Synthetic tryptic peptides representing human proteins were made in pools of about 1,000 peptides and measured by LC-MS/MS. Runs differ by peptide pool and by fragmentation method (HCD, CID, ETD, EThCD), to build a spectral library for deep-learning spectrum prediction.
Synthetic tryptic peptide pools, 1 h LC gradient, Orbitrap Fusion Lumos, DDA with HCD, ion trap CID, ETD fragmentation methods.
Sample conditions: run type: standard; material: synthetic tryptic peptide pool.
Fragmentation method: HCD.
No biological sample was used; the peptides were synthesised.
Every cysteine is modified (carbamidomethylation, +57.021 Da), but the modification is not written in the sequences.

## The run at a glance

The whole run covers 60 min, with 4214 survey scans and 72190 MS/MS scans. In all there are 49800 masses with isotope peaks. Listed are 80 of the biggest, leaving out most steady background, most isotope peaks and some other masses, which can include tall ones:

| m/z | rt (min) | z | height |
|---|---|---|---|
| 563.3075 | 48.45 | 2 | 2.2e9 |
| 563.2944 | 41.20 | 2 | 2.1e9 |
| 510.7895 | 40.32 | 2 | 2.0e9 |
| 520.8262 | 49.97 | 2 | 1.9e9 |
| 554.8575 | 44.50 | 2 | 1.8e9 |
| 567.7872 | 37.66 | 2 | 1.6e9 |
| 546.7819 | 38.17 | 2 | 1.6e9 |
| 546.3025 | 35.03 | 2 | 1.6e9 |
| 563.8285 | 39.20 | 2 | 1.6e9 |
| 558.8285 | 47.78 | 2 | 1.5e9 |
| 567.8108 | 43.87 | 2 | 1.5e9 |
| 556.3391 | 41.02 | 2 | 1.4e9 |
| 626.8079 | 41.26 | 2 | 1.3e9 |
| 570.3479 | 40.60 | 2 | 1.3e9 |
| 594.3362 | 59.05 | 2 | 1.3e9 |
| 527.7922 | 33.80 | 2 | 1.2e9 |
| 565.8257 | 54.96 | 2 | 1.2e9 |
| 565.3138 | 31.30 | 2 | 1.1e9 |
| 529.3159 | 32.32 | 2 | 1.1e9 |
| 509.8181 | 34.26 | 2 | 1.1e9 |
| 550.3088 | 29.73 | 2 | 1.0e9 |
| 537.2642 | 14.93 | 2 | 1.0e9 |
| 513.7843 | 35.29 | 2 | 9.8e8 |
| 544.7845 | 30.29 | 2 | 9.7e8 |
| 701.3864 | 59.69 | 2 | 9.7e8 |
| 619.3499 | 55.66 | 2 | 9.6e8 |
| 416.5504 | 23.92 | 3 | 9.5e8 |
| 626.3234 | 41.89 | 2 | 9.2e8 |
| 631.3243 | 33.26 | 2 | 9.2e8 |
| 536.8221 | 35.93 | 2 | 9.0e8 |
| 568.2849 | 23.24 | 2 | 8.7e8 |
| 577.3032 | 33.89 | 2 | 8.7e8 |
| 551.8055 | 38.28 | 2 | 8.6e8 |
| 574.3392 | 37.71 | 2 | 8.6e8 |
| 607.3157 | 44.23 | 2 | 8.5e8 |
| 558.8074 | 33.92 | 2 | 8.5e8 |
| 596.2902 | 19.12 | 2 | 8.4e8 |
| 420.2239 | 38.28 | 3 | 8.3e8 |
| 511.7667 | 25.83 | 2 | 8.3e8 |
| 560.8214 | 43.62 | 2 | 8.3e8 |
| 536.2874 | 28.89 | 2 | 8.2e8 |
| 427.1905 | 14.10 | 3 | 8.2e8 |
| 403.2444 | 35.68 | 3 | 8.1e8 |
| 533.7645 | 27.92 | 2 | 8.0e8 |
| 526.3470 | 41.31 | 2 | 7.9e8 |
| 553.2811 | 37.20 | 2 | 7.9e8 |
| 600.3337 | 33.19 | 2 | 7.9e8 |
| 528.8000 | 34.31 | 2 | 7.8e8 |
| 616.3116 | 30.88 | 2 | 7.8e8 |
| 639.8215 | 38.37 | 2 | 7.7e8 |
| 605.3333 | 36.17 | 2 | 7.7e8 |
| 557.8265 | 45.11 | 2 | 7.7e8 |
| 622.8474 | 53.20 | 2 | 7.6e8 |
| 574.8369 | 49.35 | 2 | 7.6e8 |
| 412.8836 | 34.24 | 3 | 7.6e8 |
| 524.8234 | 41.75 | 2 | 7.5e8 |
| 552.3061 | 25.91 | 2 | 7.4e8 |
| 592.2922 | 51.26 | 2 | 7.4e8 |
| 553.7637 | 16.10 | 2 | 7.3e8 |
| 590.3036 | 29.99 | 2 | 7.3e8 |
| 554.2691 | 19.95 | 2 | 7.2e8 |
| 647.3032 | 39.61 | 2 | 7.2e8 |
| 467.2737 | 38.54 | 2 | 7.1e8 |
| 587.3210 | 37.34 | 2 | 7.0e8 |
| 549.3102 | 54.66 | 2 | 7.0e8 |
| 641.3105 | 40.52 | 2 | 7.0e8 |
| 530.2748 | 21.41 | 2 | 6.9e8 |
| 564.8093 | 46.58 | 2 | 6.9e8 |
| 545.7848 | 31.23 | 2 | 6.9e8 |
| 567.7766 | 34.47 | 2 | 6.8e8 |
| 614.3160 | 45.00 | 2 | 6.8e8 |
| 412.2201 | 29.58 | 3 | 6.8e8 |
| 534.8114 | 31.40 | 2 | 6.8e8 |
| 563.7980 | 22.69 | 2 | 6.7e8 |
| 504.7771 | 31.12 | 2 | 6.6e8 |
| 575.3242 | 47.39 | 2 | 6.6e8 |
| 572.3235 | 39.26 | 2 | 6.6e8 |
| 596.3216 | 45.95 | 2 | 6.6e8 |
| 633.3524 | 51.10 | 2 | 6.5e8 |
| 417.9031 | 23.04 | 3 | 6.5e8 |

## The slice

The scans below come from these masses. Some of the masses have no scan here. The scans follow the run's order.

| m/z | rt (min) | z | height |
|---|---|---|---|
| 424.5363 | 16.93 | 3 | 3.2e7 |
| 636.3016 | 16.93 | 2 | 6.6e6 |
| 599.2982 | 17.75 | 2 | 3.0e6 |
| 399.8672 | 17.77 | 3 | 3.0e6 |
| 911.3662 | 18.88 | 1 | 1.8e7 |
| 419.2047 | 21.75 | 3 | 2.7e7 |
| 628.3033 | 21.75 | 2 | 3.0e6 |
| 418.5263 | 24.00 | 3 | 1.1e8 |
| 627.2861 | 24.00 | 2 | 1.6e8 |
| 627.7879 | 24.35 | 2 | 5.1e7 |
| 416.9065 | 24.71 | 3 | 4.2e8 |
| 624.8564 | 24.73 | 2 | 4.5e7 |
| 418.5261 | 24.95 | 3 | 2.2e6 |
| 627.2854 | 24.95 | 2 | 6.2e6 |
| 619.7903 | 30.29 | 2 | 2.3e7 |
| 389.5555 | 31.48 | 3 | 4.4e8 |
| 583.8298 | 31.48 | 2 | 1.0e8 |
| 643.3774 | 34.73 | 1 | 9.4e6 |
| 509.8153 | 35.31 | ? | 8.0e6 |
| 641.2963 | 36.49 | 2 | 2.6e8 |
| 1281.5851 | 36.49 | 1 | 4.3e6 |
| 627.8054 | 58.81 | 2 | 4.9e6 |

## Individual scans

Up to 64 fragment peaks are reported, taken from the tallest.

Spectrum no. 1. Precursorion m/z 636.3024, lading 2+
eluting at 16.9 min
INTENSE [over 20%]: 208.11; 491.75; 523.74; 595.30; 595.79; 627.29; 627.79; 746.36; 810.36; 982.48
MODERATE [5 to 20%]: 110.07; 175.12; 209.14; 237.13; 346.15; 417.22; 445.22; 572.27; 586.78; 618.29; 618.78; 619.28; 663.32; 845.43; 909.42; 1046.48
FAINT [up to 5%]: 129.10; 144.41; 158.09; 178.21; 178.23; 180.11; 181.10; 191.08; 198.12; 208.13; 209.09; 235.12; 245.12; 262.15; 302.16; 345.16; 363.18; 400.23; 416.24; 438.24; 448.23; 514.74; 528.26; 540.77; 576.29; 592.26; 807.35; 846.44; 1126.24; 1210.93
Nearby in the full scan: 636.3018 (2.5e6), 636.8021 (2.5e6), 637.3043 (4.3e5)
Peptide call: QPHVM[+15.9949]SQWSR (almost certain, 99%)
Peak annotations:
175.12 → y1
262.15 → y2
448.23 → y3
576.29 → y4
663.32 → y5
810.36 → y6
909.42 → y7
1046.48 → y8
523.74 → y8^2+
572.27 → y9^2+
363.18 → b3
158.09 → y1-NH3
245.12 → y2-NH3
746.36 → y6-CH4SO
845.43 → y7-CH4SO
982.48 → y8-CH4SO
491.75 → y8-CH4SO^2+
514.74 → y8-H2O^2+
208.11 → b2-H2O
209.09 → b2-NH3
345.16 → b3-H2O
346.15 → b3-NH3
445.22 → b4-NH3
592.26 → b5-NH3
807.35 → b7-NH3
198.12 → a2
627.29 → p-H2O^2+
627.79 → p-NH3^2+
209.14 → int HV-CO
235.12 → int PH
237.13 → int HV
110.07 → imm H
846.44 → y7-CH4SO iso1

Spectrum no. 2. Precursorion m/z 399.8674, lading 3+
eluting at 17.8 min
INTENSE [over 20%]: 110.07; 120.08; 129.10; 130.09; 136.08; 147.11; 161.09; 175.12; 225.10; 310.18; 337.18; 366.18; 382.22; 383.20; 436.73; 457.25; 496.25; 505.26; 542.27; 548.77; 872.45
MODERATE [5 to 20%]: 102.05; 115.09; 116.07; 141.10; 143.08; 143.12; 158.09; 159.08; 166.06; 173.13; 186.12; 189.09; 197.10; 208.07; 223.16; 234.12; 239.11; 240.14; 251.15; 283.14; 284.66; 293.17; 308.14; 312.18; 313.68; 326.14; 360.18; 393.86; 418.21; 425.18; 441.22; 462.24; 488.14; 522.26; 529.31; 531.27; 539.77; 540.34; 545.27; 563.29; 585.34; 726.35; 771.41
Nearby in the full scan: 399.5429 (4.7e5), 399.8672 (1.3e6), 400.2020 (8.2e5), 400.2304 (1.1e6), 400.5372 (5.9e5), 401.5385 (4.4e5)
Peptide call: TSHTGEKFYK (almost certain, 99%)
Peak annotations:
147.11 → y1
310.18 → y2
457.25 → y3
585.34 → y4
293.17 → y4^2+
771.41 → y6
872.45 → y7
436.73 → y7^2+
505.26 → y8^2+
337.18 → y8^3+
548.77 → y9^2+
366.18 → y9^3+
189.09 → b2
326.14 → b3
129.10 → y1-H2O
130.09 → y1-NH3
284.66 → y4-NH3^2+
496.25 → y8-H2O^2+
539.77 → y9-H2O^2+
308.14 → b3-H2O
161.09 → a2
393.86 → p-H2O^3+
159.08 → int TG
197.10 → int SH-CO
225.10 → int SH
239.11 → int HT
425.18 → int HTGE
462.24 → int GEKF
102.05 → imm E
110.07 → imm H
120.08 → imm F
136.08 → imm Y

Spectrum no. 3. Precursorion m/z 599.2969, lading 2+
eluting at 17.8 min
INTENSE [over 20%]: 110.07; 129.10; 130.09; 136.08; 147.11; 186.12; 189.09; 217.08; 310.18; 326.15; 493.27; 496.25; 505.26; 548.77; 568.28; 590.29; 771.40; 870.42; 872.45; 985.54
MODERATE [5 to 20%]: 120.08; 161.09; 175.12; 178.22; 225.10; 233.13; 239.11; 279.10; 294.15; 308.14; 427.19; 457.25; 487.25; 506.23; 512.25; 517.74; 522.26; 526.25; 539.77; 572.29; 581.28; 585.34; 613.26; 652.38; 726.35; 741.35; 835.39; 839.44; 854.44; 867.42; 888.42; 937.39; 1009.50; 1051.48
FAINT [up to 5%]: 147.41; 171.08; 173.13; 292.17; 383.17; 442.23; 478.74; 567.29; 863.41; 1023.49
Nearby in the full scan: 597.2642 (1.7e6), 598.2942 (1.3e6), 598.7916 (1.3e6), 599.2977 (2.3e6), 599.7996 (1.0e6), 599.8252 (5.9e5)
Same neutral mass as scan 2, in a different charge state and at about the same time. The peaks in common include that scan's y1, y2, y3, y4, y6, y7, y8^2+ and y9^2+.
Peptide call: TSHTGEKFYK (almost certain, 99%)
Peak annotations:
147.11 → y1
310.18 → y2
457.25 → y3
585.34 → y4
771.40 → y6
872.45 → y7
1009.50 → y8
505.26 → y8^2+
548.77 → y9^2+
189.09 → b2
326.15 → b3
427.19 → b4
613.26 → b6
741.35 → b7
888.42 → b8
1051.48 → b9
526.25 → b9^2+
129.10 → y1-H2O
130.09 → y1-NH3
292.17 → y2-H2O
854.44 → y7-H2O
496.25 → y8-H2O^2+
539.77 → y9-H2O^2+
171.08 → b2-H2O
308.14 → b3-H2O
870.42 → b8-H2O
517.74 → b9-NH3^2+
161.09 → a2
1023.49 → a9
590.29 → p-H2O^2+
225.10 → int SH
239.11 → int HT
383.17 → int SHTG
568.28 → int EKFY
110.07 → imm H
120.08 → imm F
136.08 → imm Y

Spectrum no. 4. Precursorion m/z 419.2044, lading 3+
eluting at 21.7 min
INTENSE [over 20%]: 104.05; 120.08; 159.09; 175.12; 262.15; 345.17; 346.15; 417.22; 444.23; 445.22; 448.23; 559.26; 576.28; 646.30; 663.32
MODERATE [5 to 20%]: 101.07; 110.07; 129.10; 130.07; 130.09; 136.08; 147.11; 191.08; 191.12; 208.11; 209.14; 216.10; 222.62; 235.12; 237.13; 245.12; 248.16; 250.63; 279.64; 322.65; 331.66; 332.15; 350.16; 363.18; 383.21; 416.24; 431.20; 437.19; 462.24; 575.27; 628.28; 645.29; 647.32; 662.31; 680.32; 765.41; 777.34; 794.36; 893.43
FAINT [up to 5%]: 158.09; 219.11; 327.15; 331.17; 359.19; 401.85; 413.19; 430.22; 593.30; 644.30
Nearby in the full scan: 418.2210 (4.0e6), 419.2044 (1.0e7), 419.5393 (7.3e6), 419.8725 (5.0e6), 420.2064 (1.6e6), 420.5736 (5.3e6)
Compared with scan 1, this peptide measures about 16.00 Da lighter. Recurring here: scan 1's b3, y1, y2, y3 and y5. Shifted by that mass: that scan's y6 to 794.36, y7 to 893.43.
Peptide call: QPHVMSQWSR (almost certain, 99%)
Peak annotations:
175.12 → y1
262.15 → y2
448.23 → y3
663.32 → y5
794.36 → y6
893.43 → y7
363.18 → b3
462.24 → b4
680.32 → b6
158.09 → y1-NH3
245.12 → y2-NH3
430.22 → y3-H2O
431.20 → y3-NH3
216.10 → y3-NH3^2+
559.26 → y4-NH3
279.64 → y4-H2O^2+
777.34 → y6-NH3
208.11 → b2-H2O
345.17 → b3-H2O
346.15 → b3-NH3
444.23 → b4-H2O
445.22 → b4-NH3
222.62 → b4-H2O^2+
575.27 → b5-H2O
662.31 → b6-H2O
331.66 → b6-H2O^2+
101.07 → a1
413.19 → p-H2O^3+
209.14 → int HV-CO
235.12 → int PH
237.13 → int HV
104.05 → imm M
110.07 → imm H
159.09 → imm W
332.15 → b6-H2O^2+ iso1

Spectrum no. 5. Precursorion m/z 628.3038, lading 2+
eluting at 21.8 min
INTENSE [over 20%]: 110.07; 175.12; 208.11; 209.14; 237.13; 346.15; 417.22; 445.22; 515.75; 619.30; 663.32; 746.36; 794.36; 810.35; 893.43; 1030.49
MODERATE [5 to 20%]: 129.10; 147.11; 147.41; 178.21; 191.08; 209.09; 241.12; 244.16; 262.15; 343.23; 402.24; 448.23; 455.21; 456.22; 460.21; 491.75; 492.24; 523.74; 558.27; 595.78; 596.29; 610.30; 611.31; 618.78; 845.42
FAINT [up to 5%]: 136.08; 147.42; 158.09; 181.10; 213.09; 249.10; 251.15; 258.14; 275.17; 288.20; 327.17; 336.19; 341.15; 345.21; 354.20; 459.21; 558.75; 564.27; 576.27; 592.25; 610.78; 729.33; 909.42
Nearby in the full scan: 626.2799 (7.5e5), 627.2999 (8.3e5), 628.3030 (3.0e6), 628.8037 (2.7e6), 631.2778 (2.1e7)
The same neutral mass as scan 4, at another charge and at about the same time. The peaks in common include scan 4's y1, y2, y3, y5, y6 and y7.
Peptide call: QPHVMSQWSR (almost certain, 99%)
Peak annotations:
175.12 → y1
262.15 → y2
448.23 → y3
663.32 → y5
794.36 → y6
893.43 → y7
1030.49 → y8
515.75 → y8^2+
564.27 → y9^2+
158.09 → y1-NH3
208.11 → b2-H2O
209.09 → b2-NH3
346.15 → b3-NH3
445.22 → b4-NH3
619.30 → p-H2O^2+
209.14 → int HV-CO
237.13 → int HV
455.21 → int HVMS
110.07 → imm H

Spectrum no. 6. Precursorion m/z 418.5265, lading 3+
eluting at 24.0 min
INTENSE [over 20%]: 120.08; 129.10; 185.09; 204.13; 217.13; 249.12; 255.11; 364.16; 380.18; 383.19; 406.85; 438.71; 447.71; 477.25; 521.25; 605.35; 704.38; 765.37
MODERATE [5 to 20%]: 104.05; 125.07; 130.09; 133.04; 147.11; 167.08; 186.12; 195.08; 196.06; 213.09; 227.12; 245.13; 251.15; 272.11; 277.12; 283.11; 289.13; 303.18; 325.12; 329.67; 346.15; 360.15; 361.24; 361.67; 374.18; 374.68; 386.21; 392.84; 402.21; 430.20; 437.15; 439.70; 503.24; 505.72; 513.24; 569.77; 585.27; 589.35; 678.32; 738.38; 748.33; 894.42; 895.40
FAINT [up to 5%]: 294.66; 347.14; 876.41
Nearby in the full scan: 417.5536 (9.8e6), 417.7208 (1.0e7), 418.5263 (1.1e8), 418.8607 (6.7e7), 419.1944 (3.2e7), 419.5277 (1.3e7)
Peptide call: DPFECKICGK (almost certain, 99%)
Peak annotations:
147.11 → y1
204.13 → y2
364.16 → y3
477.25 → y4
605.35 → y5
303.18 → y5^2+
765.37 → y6
383.19 → y6^2+
894.42 → y7
447.71 → y7^2+
521.25 → y8^2+
569.77 → y9^2+
380.18 → y9^3+
213.09 → b2
360.15 → b3
129.10 → y1-H2O
130.09 → y1-NH3
186.12 → y2-H2O
346.15 → y3-H2O
347.14 → y3-NH3
294.66 → y5-NH3^2+
374.68 → y6-NH3^2+
876.41 → y7-H2O
438.71 → y7-H2O^2+
195.08 → b2-H2O
185.09 → a2
217.13 → int PF-CO
245.13 → int PF
249.12 → int FE-CO
277.12 → int FE
289.13 → int CK
402.21 → int CKI
437.15 → int FEC
120.08 → imm F
133.04 → imm C(cam)
895.40 → y7 iso1

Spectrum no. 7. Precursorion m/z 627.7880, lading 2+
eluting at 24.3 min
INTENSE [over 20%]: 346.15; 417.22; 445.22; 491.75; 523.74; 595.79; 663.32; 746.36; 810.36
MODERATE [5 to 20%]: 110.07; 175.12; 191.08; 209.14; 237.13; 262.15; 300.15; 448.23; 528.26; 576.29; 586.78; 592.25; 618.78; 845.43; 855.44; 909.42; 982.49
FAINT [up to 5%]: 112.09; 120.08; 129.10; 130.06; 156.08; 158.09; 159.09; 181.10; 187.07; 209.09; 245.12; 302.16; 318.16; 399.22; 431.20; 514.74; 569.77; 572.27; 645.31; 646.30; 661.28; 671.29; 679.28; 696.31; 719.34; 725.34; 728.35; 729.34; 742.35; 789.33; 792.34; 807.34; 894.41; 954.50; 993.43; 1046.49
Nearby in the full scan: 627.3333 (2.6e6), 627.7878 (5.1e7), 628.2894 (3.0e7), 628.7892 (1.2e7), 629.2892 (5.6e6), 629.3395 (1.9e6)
Relative to scan 1, the neutral mass is about 17.03 Da lighter. The peaks in common include scan 1's y3, y4, y5, y6, y7, y8, y8^2+ and y9^2+. Moved by the same mass: scan 1's b3 to 346.15.
Peptide call: [-17.0265]-QPHVM[+15.9949]SQWSR (almost certain, 99%)
Peak annotations:
175.12 → y1
262.15 → y2
448.23 → y3
576.29 → y4
663.32 → y5
810.36 → y6
909.42 → y7
1046.49 → y8
523.74 → y8^2+
572.27 → y9^2+
209.09 → b2
346.15 → b3
445.22 → b4
592.25 → b5
679.28 → b6
807.34 → b7
993.43 → b8
158.09 → y1-NH3
245.12 → y2-NH3
431.20 → y3-NH3
645.31 → y5-H2O
646.30 → y5-NH3
746.36 → y6-CH4SO
792.34 → y6-H2O
845.43 → y7-CH4SO
982.49 → y8-CH4SO
491.75 → y8-CH4SO^2+
514.74 → y8-H2O^2+
191.08 → b2-H2O
528.26 → b5-CH4SO
789.33 → b7-H2O
181.10 → a2
318.16 → a3
417.22 → a4
595.79 → p-CH4SO^2+
618.78 → p-H2O^2+
209.14 → int HV-CO
237.13 → int HV
696.31 → int PHVM[+15.9949]SQ
110.07 → imm H
112.09 → imm R-NH3
159.09 → imm W

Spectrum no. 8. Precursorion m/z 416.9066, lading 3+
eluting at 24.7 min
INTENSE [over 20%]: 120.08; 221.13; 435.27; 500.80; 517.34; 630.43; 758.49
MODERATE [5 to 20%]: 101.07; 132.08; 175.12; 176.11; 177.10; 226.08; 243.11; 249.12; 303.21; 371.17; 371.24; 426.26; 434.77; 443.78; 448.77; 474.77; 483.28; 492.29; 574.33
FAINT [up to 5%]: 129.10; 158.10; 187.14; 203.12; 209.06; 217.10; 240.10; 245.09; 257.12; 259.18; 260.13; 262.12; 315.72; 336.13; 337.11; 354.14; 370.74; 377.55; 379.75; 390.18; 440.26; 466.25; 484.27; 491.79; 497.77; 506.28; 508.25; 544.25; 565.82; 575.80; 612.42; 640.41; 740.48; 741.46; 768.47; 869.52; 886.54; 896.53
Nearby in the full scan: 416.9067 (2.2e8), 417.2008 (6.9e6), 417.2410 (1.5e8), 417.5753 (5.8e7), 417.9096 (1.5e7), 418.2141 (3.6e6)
Peptide call: TFNQQLTLKR (almost certain, 99%)
Peak annotations:
175.12 → y1
303.21 → y2
517.34 → y4
259.18 → y4^2+
630.43 → y5
315.72 → y5^2+
758.49 → y6
379.75 → y6^2+
886.54 → y7
443.78 → y7^2+
500.80 → y8^2+
574.33 → y9^2+
249.12 → b2
612.42 → y5-H2O
740.48 → y6-H2O
741.46 → y6-NH3
370.74 → y6-H2O^2+
371.24 → y6-NH3^2+
869.52 → y7-NH3
434.77 → y7-H2O^2+
435.27 → y7-NH3^2+
491.79 → y8-H2O^2+
492.29 → y8-NH3^2+
565.82 → y9-NH3^2+
221.13 → a2
243.11 → int NQ
257.12 → int QQ
262.12 → int FN
371.17 → int NQQ
390.18 → int FNQ
101.07 → imm Q
120.08 → imm F

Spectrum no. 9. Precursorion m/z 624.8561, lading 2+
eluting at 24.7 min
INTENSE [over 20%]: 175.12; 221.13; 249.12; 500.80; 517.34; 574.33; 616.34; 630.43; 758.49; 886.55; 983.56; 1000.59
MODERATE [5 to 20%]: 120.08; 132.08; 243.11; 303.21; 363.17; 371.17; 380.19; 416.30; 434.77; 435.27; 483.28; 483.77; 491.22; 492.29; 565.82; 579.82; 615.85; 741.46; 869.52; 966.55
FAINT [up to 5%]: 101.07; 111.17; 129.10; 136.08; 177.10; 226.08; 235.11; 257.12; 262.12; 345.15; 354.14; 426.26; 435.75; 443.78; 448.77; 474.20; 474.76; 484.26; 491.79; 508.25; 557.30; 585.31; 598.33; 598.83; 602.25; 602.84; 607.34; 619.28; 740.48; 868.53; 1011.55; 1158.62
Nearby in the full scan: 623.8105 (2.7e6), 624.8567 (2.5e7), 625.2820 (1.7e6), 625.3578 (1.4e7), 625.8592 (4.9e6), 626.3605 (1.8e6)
Same neutral mass as scan 8, in a different charge state and at about the same time. The peaks in common include scan 8's y2, y4, y5, y6, y7, y7^2+, y8^2+ and y9^2+.
Peptide call: TFNQQLTLKR (almost certain, 99%)
Peak annotations:
175.12 → y1
303.21 → y2
416.30 → y3
517.34 → y4
630.43 → y5
758.49 → y6
886.55 → y7
443.78 → y7^2+
1000.59 → y8
500.80 → y8^2+
574.33 → y9^2+
249.12 → b2
363.17 → b3
491.22 → b4
619.28 → b5
740.48 → y6-H2O
741.46 → y6-NH3
868.53 → y7-H2O
869.52 → y7-NH3
434.77 → y7-H2O^2+
435.27 → y7-NH3^2+
983.56 → y8-NH3
491.79 → y8-H2O^2+
492.29 → y8-NH3^2+
565.82 → y9-NH3^2+
345.15 → b3-H2O
474.20 → b4-NH3
221.13 → a2
615.85 → p-H2O^2+
616.34 → p-NH3^2+
243.11 → int NQ
257.12 → int QQ
262.12 → int FN
371.17 → int NQQ
101.07 → imm Q
120.08 → imm F

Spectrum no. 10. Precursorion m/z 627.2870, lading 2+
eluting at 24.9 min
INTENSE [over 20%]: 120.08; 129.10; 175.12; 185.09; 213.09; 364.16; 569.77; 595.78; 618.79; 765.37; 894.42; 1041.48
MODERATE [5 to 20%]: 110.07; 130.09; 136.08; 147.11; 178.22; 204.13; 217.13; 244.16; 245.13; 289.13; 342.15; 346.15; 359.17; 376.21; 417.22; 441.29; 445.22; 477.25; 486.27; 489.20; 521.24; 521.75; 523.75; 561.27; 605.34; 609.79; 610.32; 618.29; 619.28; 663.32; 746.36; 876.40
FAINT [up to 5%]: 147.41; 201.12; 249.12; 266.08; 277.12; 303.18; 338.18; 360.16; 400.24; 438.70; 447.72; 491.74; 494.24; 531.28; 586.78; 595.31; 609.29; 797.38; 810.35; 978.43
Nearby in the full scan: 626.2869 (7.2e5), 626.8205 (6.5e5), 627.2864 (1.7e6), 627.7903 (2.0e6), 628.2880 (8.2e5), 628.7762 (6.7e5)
Same neutral mass as scan 6, in a different charge state. The peaks in common include scan 6's y4, y5, y5^2+, y6, y7, y7^2+, y8^2+ and y9^2+.
Peptide call: DPFECKICGK (almost certain, 99%)
Peak annotations:
147.11 → y1
204.13 → y2
364.16 → y3
477.25 → y4
605.34 → y5
303.18 → y5^2+
765.37 → y6
894.42 → y7
447.72 → y7^2+
1041.48 → y8
521.24 → y8^2+
569.77 → y9^2+
213.09 → b2
360.16 → b3
489.20 → b4
129.10 → y1-H2O
130.09 → y1-NH3
346.15 → y3-H2O
876.40 → y7-H2O
438.70 → y7-H2O^2+
561.27 → y9-NH3^2+
342.15 → b3-H2O
185.09 → a2
618.29 → p-H2O^2+
217.13 → int PF-CO
245.13 → int PF
249.12 → int FE-CO
277.12 → int FE
289.13 → int CK
120.08 → imm F
521.75 → y8^2+ iso1

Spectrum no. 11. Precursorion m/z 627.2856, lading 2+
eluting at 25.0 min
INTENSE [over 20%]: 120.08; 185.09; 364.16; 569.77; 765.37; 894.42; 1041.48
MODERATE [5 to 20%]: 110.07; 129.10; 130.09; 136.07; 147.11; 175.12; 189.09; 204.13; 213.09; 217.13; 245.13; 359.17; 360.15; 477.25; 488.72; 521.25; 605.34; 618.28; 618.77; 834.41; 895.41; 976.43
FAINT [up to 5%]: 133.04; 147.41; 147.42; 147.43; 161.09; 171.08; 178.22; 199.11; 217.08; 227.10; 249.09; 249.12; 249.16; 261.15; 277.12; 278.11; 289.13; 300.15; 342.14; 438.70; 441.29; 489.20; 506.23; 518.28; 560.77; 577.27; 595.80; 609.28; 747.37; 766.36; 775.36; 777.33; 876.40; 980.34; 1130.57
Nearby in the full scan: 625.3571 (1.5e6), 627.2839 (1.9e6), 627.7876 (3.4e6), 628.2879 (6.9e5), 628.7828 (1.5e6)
Same neutral mass as scan 6, in a different charge state. Recurring here: scan 6's y2, y3, y4, y5, y6, y7, y8^2+ and y9^2+.
Peptide call: DPFECKICGK (almost certain, 99%)
Peak annotations:
147.11 → y1
204.13 → y2
364.16 → y3
477.25 → y4
605.34 → y5
765.37 → y6
894.42 → y7
1041.48 → y8
521.25 → y8^2+
569.77 → y9^2+
213.09 → b2
360.15 → b3
489.20 → b4
777.33 → b6
129.10 → y1-H2O
130.09 → y1-NH3
876.40 → y7-H2O
438.70 → y7-H2O^2+
560.77 → y9-H2O^2+
342.14 → b3-H2O
185.09 → a2
618.28 → p-H2O^2+
618.77 → p-NH3^2+
217.13 → int PF-CO
245.13 → int PF
249.12 → int FE-CO
277.12 → int FE
289.13 → int CK
120.08 → imm F
133.04 → imm C(cam)
895.41 → y7 iso1

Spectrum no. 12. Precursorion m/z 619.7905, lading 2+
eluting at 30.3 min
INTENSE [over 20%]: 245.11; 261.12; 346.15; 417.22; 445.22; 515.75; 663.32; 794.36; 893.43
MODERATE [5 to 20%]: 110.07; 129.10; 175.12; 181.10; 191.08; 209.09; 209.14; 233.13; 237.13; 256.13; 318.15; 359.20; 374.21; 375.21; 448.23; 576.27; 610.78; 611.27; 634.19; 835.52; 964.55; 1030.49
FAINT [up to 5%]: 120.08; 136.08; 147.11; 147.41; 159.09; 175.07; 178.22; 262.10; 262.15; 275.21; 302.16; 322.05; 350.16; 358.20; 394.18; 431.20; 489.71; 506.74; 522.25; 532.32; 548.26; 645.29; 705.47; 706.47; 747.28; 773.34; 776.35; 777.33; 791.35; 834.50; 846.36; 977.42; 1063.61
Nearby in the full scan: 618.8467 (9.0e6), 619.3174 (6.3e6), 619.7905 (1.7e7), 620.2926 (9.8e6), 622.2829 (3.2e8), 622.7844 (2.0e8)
Against scan 7, the neutral mass is about 16.00 Da lighter. Recurring here: that scan's b2, b3, b4, y1, y2, y3 and y5. Shifted by that mass, divided by the ion's charge: scan 7's b7 to 791.35, y6 to 794.36, y7 to 893.43, y8 to 1030.49, y8^2+ to 515.75.
Peptide call: [-17.0265]-QPHVMSQWSR (almost certain, 99%)
Peak annotations:
175.12 → y1
262.15 → y2
448.23 → y3
663.32 → y5
794.36 → y6
893.43 → y7
1030.49 → y8
515.75 → y8^2+
209.09 → b2
346.15 → b3
445.22 → b4
791.35 → b7
431.20 → y3-NH3
776.35 → y6-H2O
777.33 → y6-NH3
506.74 → y8-H2O^2+
191.08 → b2-H2O
773.34 → b7-H2O
181.10 → a2
318.15 → a3
417.22 → a4
611.27 → p-NH3^2+
209.14 → int HV-CO
237.13 → int HV
110.07 → imm H
159.09 → imm W

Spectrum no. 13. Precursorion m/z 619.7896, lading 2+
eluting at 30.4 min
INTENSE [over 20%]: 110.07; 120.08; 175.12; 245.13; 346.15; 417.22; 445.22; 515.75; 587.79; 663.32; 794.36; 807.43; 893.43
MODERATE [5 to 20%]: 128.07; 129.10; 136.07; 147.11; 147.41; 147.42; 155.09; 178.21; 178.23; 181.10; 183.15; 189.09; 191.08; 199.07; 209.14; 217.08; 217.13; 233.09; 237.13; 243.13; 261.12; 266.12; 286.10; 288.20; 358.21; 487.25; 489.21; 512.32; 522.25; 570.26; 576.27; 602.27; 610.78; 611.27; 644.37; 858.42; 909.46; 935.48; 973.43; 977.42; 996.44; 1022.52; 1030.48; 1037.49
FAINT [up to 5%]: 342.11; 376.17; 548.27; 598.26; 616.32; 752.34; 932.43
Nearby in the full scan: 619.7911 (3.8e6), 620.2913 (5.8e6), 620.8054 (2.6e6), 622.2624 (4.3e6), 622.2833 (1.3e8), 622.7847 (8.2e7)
The same precursor as scan 12 and at about the same time. The peaks in common include that scan's b3, b4, y1, y5, y6, y7, y8 and y8^2+.
Peptide call: [-17.0265]-QPHVMSQWSR (almost certain, 99%)
Peak annotations:
175.12 → y1
663.32 → y5
794.36 → y6
893.43 → y7
1030.48 → y8
515.75 → y8^2+
346.15 → b3
445.22 → b4
576.27 → b5
977.42 → b8
489.21 → b8^2+
245.13 → y2-NH3
191.08 → b2-H2O
181.10 → a2
417.22 → a4
548.27 → a5
610.78 → p-H2O^2+
611.27 → p-NH3^2+
209.14 → int HV-CO
237.13 → int HV
110.07 → imm H
Further peaks fit a co-eluting peptide: DTSQYNLEIR (2+), giving b2 217.08, y2 288.20, y5 644.37, y6 807.43, y7 935.48, y8 1022.52

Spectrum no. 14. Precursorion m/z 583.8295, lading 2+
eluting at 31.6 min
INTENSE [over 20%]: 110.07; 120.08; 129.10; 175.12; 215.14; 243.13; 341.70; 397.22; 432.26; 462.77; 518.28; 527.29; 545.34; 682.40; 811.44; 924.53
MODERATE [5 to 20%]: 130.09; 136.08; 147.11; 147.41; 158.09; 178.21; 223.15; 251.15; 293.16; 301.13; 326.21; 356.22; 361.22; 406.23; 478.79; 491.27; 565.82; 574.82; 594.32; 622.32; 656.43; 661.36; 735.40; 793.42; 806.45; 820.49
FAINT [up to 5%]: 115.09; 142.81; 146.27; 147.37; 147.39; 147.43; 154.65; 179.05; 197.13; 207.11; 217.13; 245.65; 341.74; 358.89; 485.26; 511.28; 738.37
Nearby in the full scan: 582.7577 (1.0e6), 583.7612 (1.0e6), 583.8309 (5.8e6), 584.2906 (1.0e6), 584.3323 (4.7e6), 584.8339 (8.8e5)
Peptide call: LELEHLASVR (almost certain, 99%)
Peak annotations:
175.12 → y1
361.22 → y3
432.26 → y4
545.34 → y5
682.40 → y6
341.70 → y6^2+
811.44 → y7
406.23 → y7^2+
924.53 → y8
462.77 → y8^2+
527.29 → y9^2+
243.13 → b2
356.22 → b3
485.26 → b4
622.32 → b5
735.40 → b6
158.09 → y1-NH3
793.42 → y7-H2O
397.22 → y7-H2O^2+
518.28 → y9-H2O^2+
215.14 → a2
594.32 → a5
574.82 → p-H2O^2+
223.15 → int HL-CO
251.15 → int HL
110.07 → imm H

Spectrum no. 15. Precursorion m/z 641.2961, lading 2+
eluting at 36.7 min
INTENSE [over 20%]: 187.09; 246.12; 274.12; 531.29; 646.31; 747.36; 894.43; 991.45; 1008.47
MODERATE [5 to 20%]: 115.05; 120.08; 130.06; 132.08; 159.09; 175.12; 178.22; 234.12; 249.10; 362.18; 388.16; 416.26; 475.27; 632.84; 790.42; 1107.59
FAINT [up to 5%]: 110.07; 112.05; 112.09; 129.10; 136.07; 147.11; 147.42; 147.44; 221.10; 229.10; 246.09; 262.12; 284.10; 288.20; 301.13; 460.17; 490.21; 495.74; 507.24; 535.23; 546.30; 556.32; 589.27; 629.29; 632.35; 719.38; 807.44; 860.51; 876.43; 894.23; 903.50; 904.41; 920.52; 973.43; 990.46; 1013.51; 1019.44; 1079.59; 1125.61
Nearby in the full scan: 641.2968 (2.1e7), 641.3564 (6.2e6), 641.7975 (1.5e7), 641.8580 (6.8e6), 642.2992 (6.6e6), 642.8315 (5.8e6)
Peptide call: SWNFTDDQIR (almost certain, 99%)
Peak annotations:
175.12 → y1
288.20 → y2
416.26 → y3
531.29 → y4
646.31 → y5
747.36 → y6
894.43 → y7
1008.47 → y8
274.12 → b2
388.16 → b3
535.23 → b4
990.46 → y8-H2O
991.45 → y8-NH3
495.74 → y8-H2O^2+
589.27 → y9-NH3^2+
246.12 → a2
507.24 → a4
234.12 → int NF-CO
262.12 → int NF
301.13 → int WN
460.17 → int TDDQ
112.09 → imm R-NH3
120.08 → imm F
159.09 → imm W

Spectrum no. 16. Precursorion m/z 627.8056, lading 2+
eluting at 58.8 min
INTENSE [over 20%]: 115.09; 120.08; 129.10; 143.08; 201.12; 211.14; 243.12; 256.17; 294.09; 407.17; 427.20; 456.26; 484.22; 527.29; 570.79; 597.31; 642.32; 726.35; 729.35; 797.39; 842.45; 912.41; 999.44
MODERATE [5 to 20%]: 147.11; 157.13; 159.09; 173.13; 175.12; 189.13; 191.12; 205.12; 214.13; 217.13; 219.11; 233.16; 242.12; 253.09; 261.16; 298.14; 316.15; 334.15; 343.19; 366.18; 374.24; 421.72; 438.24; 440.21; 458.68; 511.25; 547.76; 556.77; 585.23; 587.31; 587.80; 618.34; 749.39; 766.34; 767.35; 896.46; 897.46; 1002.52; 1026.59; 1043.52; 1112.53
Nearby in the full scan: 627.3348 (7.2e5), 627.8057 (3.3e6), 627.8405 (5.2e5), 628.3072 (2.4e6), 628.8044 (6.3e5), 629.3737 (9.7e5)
Peptide call: unknown

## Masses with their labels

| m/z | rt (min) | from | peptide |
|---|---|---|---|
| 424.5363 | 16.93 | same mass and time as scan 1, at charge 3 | QPHVM[+15.9949]SQWSR |
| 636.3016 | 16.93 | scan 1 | QPHVM[+15.9949]SQWSR |
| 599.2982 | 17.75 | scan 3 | TSHTGEKFYK |
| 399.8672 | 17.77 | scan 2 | TSHTGEKFYK |
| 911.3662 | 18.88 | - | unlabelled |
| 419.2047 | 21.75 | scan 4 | QPHVMSQWSR |
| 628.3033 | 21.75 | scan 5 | QPHVMSQWSR |
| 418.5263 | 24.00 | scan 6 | DPFECKICGK |
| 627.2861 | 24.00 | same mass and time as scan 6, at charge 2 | DPFECKICGK |
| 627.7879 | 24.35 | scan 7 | [-17.0265]-QPHVM[+15.9949]SQWSR |
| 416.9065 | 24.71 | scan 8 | TFNQQLTLKR |
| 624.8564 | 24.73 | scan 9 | TFNQQLTLKR |
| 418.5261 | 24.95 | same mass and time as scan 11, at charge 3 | DPFECKICGK |
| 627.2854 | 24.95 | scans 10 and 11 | DPFECKICGK |
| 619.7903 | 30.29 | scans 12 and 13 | [-17.0265]-QPHVMSQWSR |
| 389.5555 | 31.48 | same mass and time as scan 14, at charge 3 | LELEHLASVR |
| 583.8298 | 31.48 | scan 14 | LELEHLASVR |
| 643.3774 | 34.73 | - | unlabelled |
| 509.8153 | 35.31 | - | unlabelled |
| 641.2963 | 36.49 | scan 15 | SWNFTDDQIR |
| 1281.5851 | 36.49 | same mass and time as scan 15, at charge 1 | SWNFTDDQIR |
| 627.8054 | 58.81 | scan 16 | unlabelled |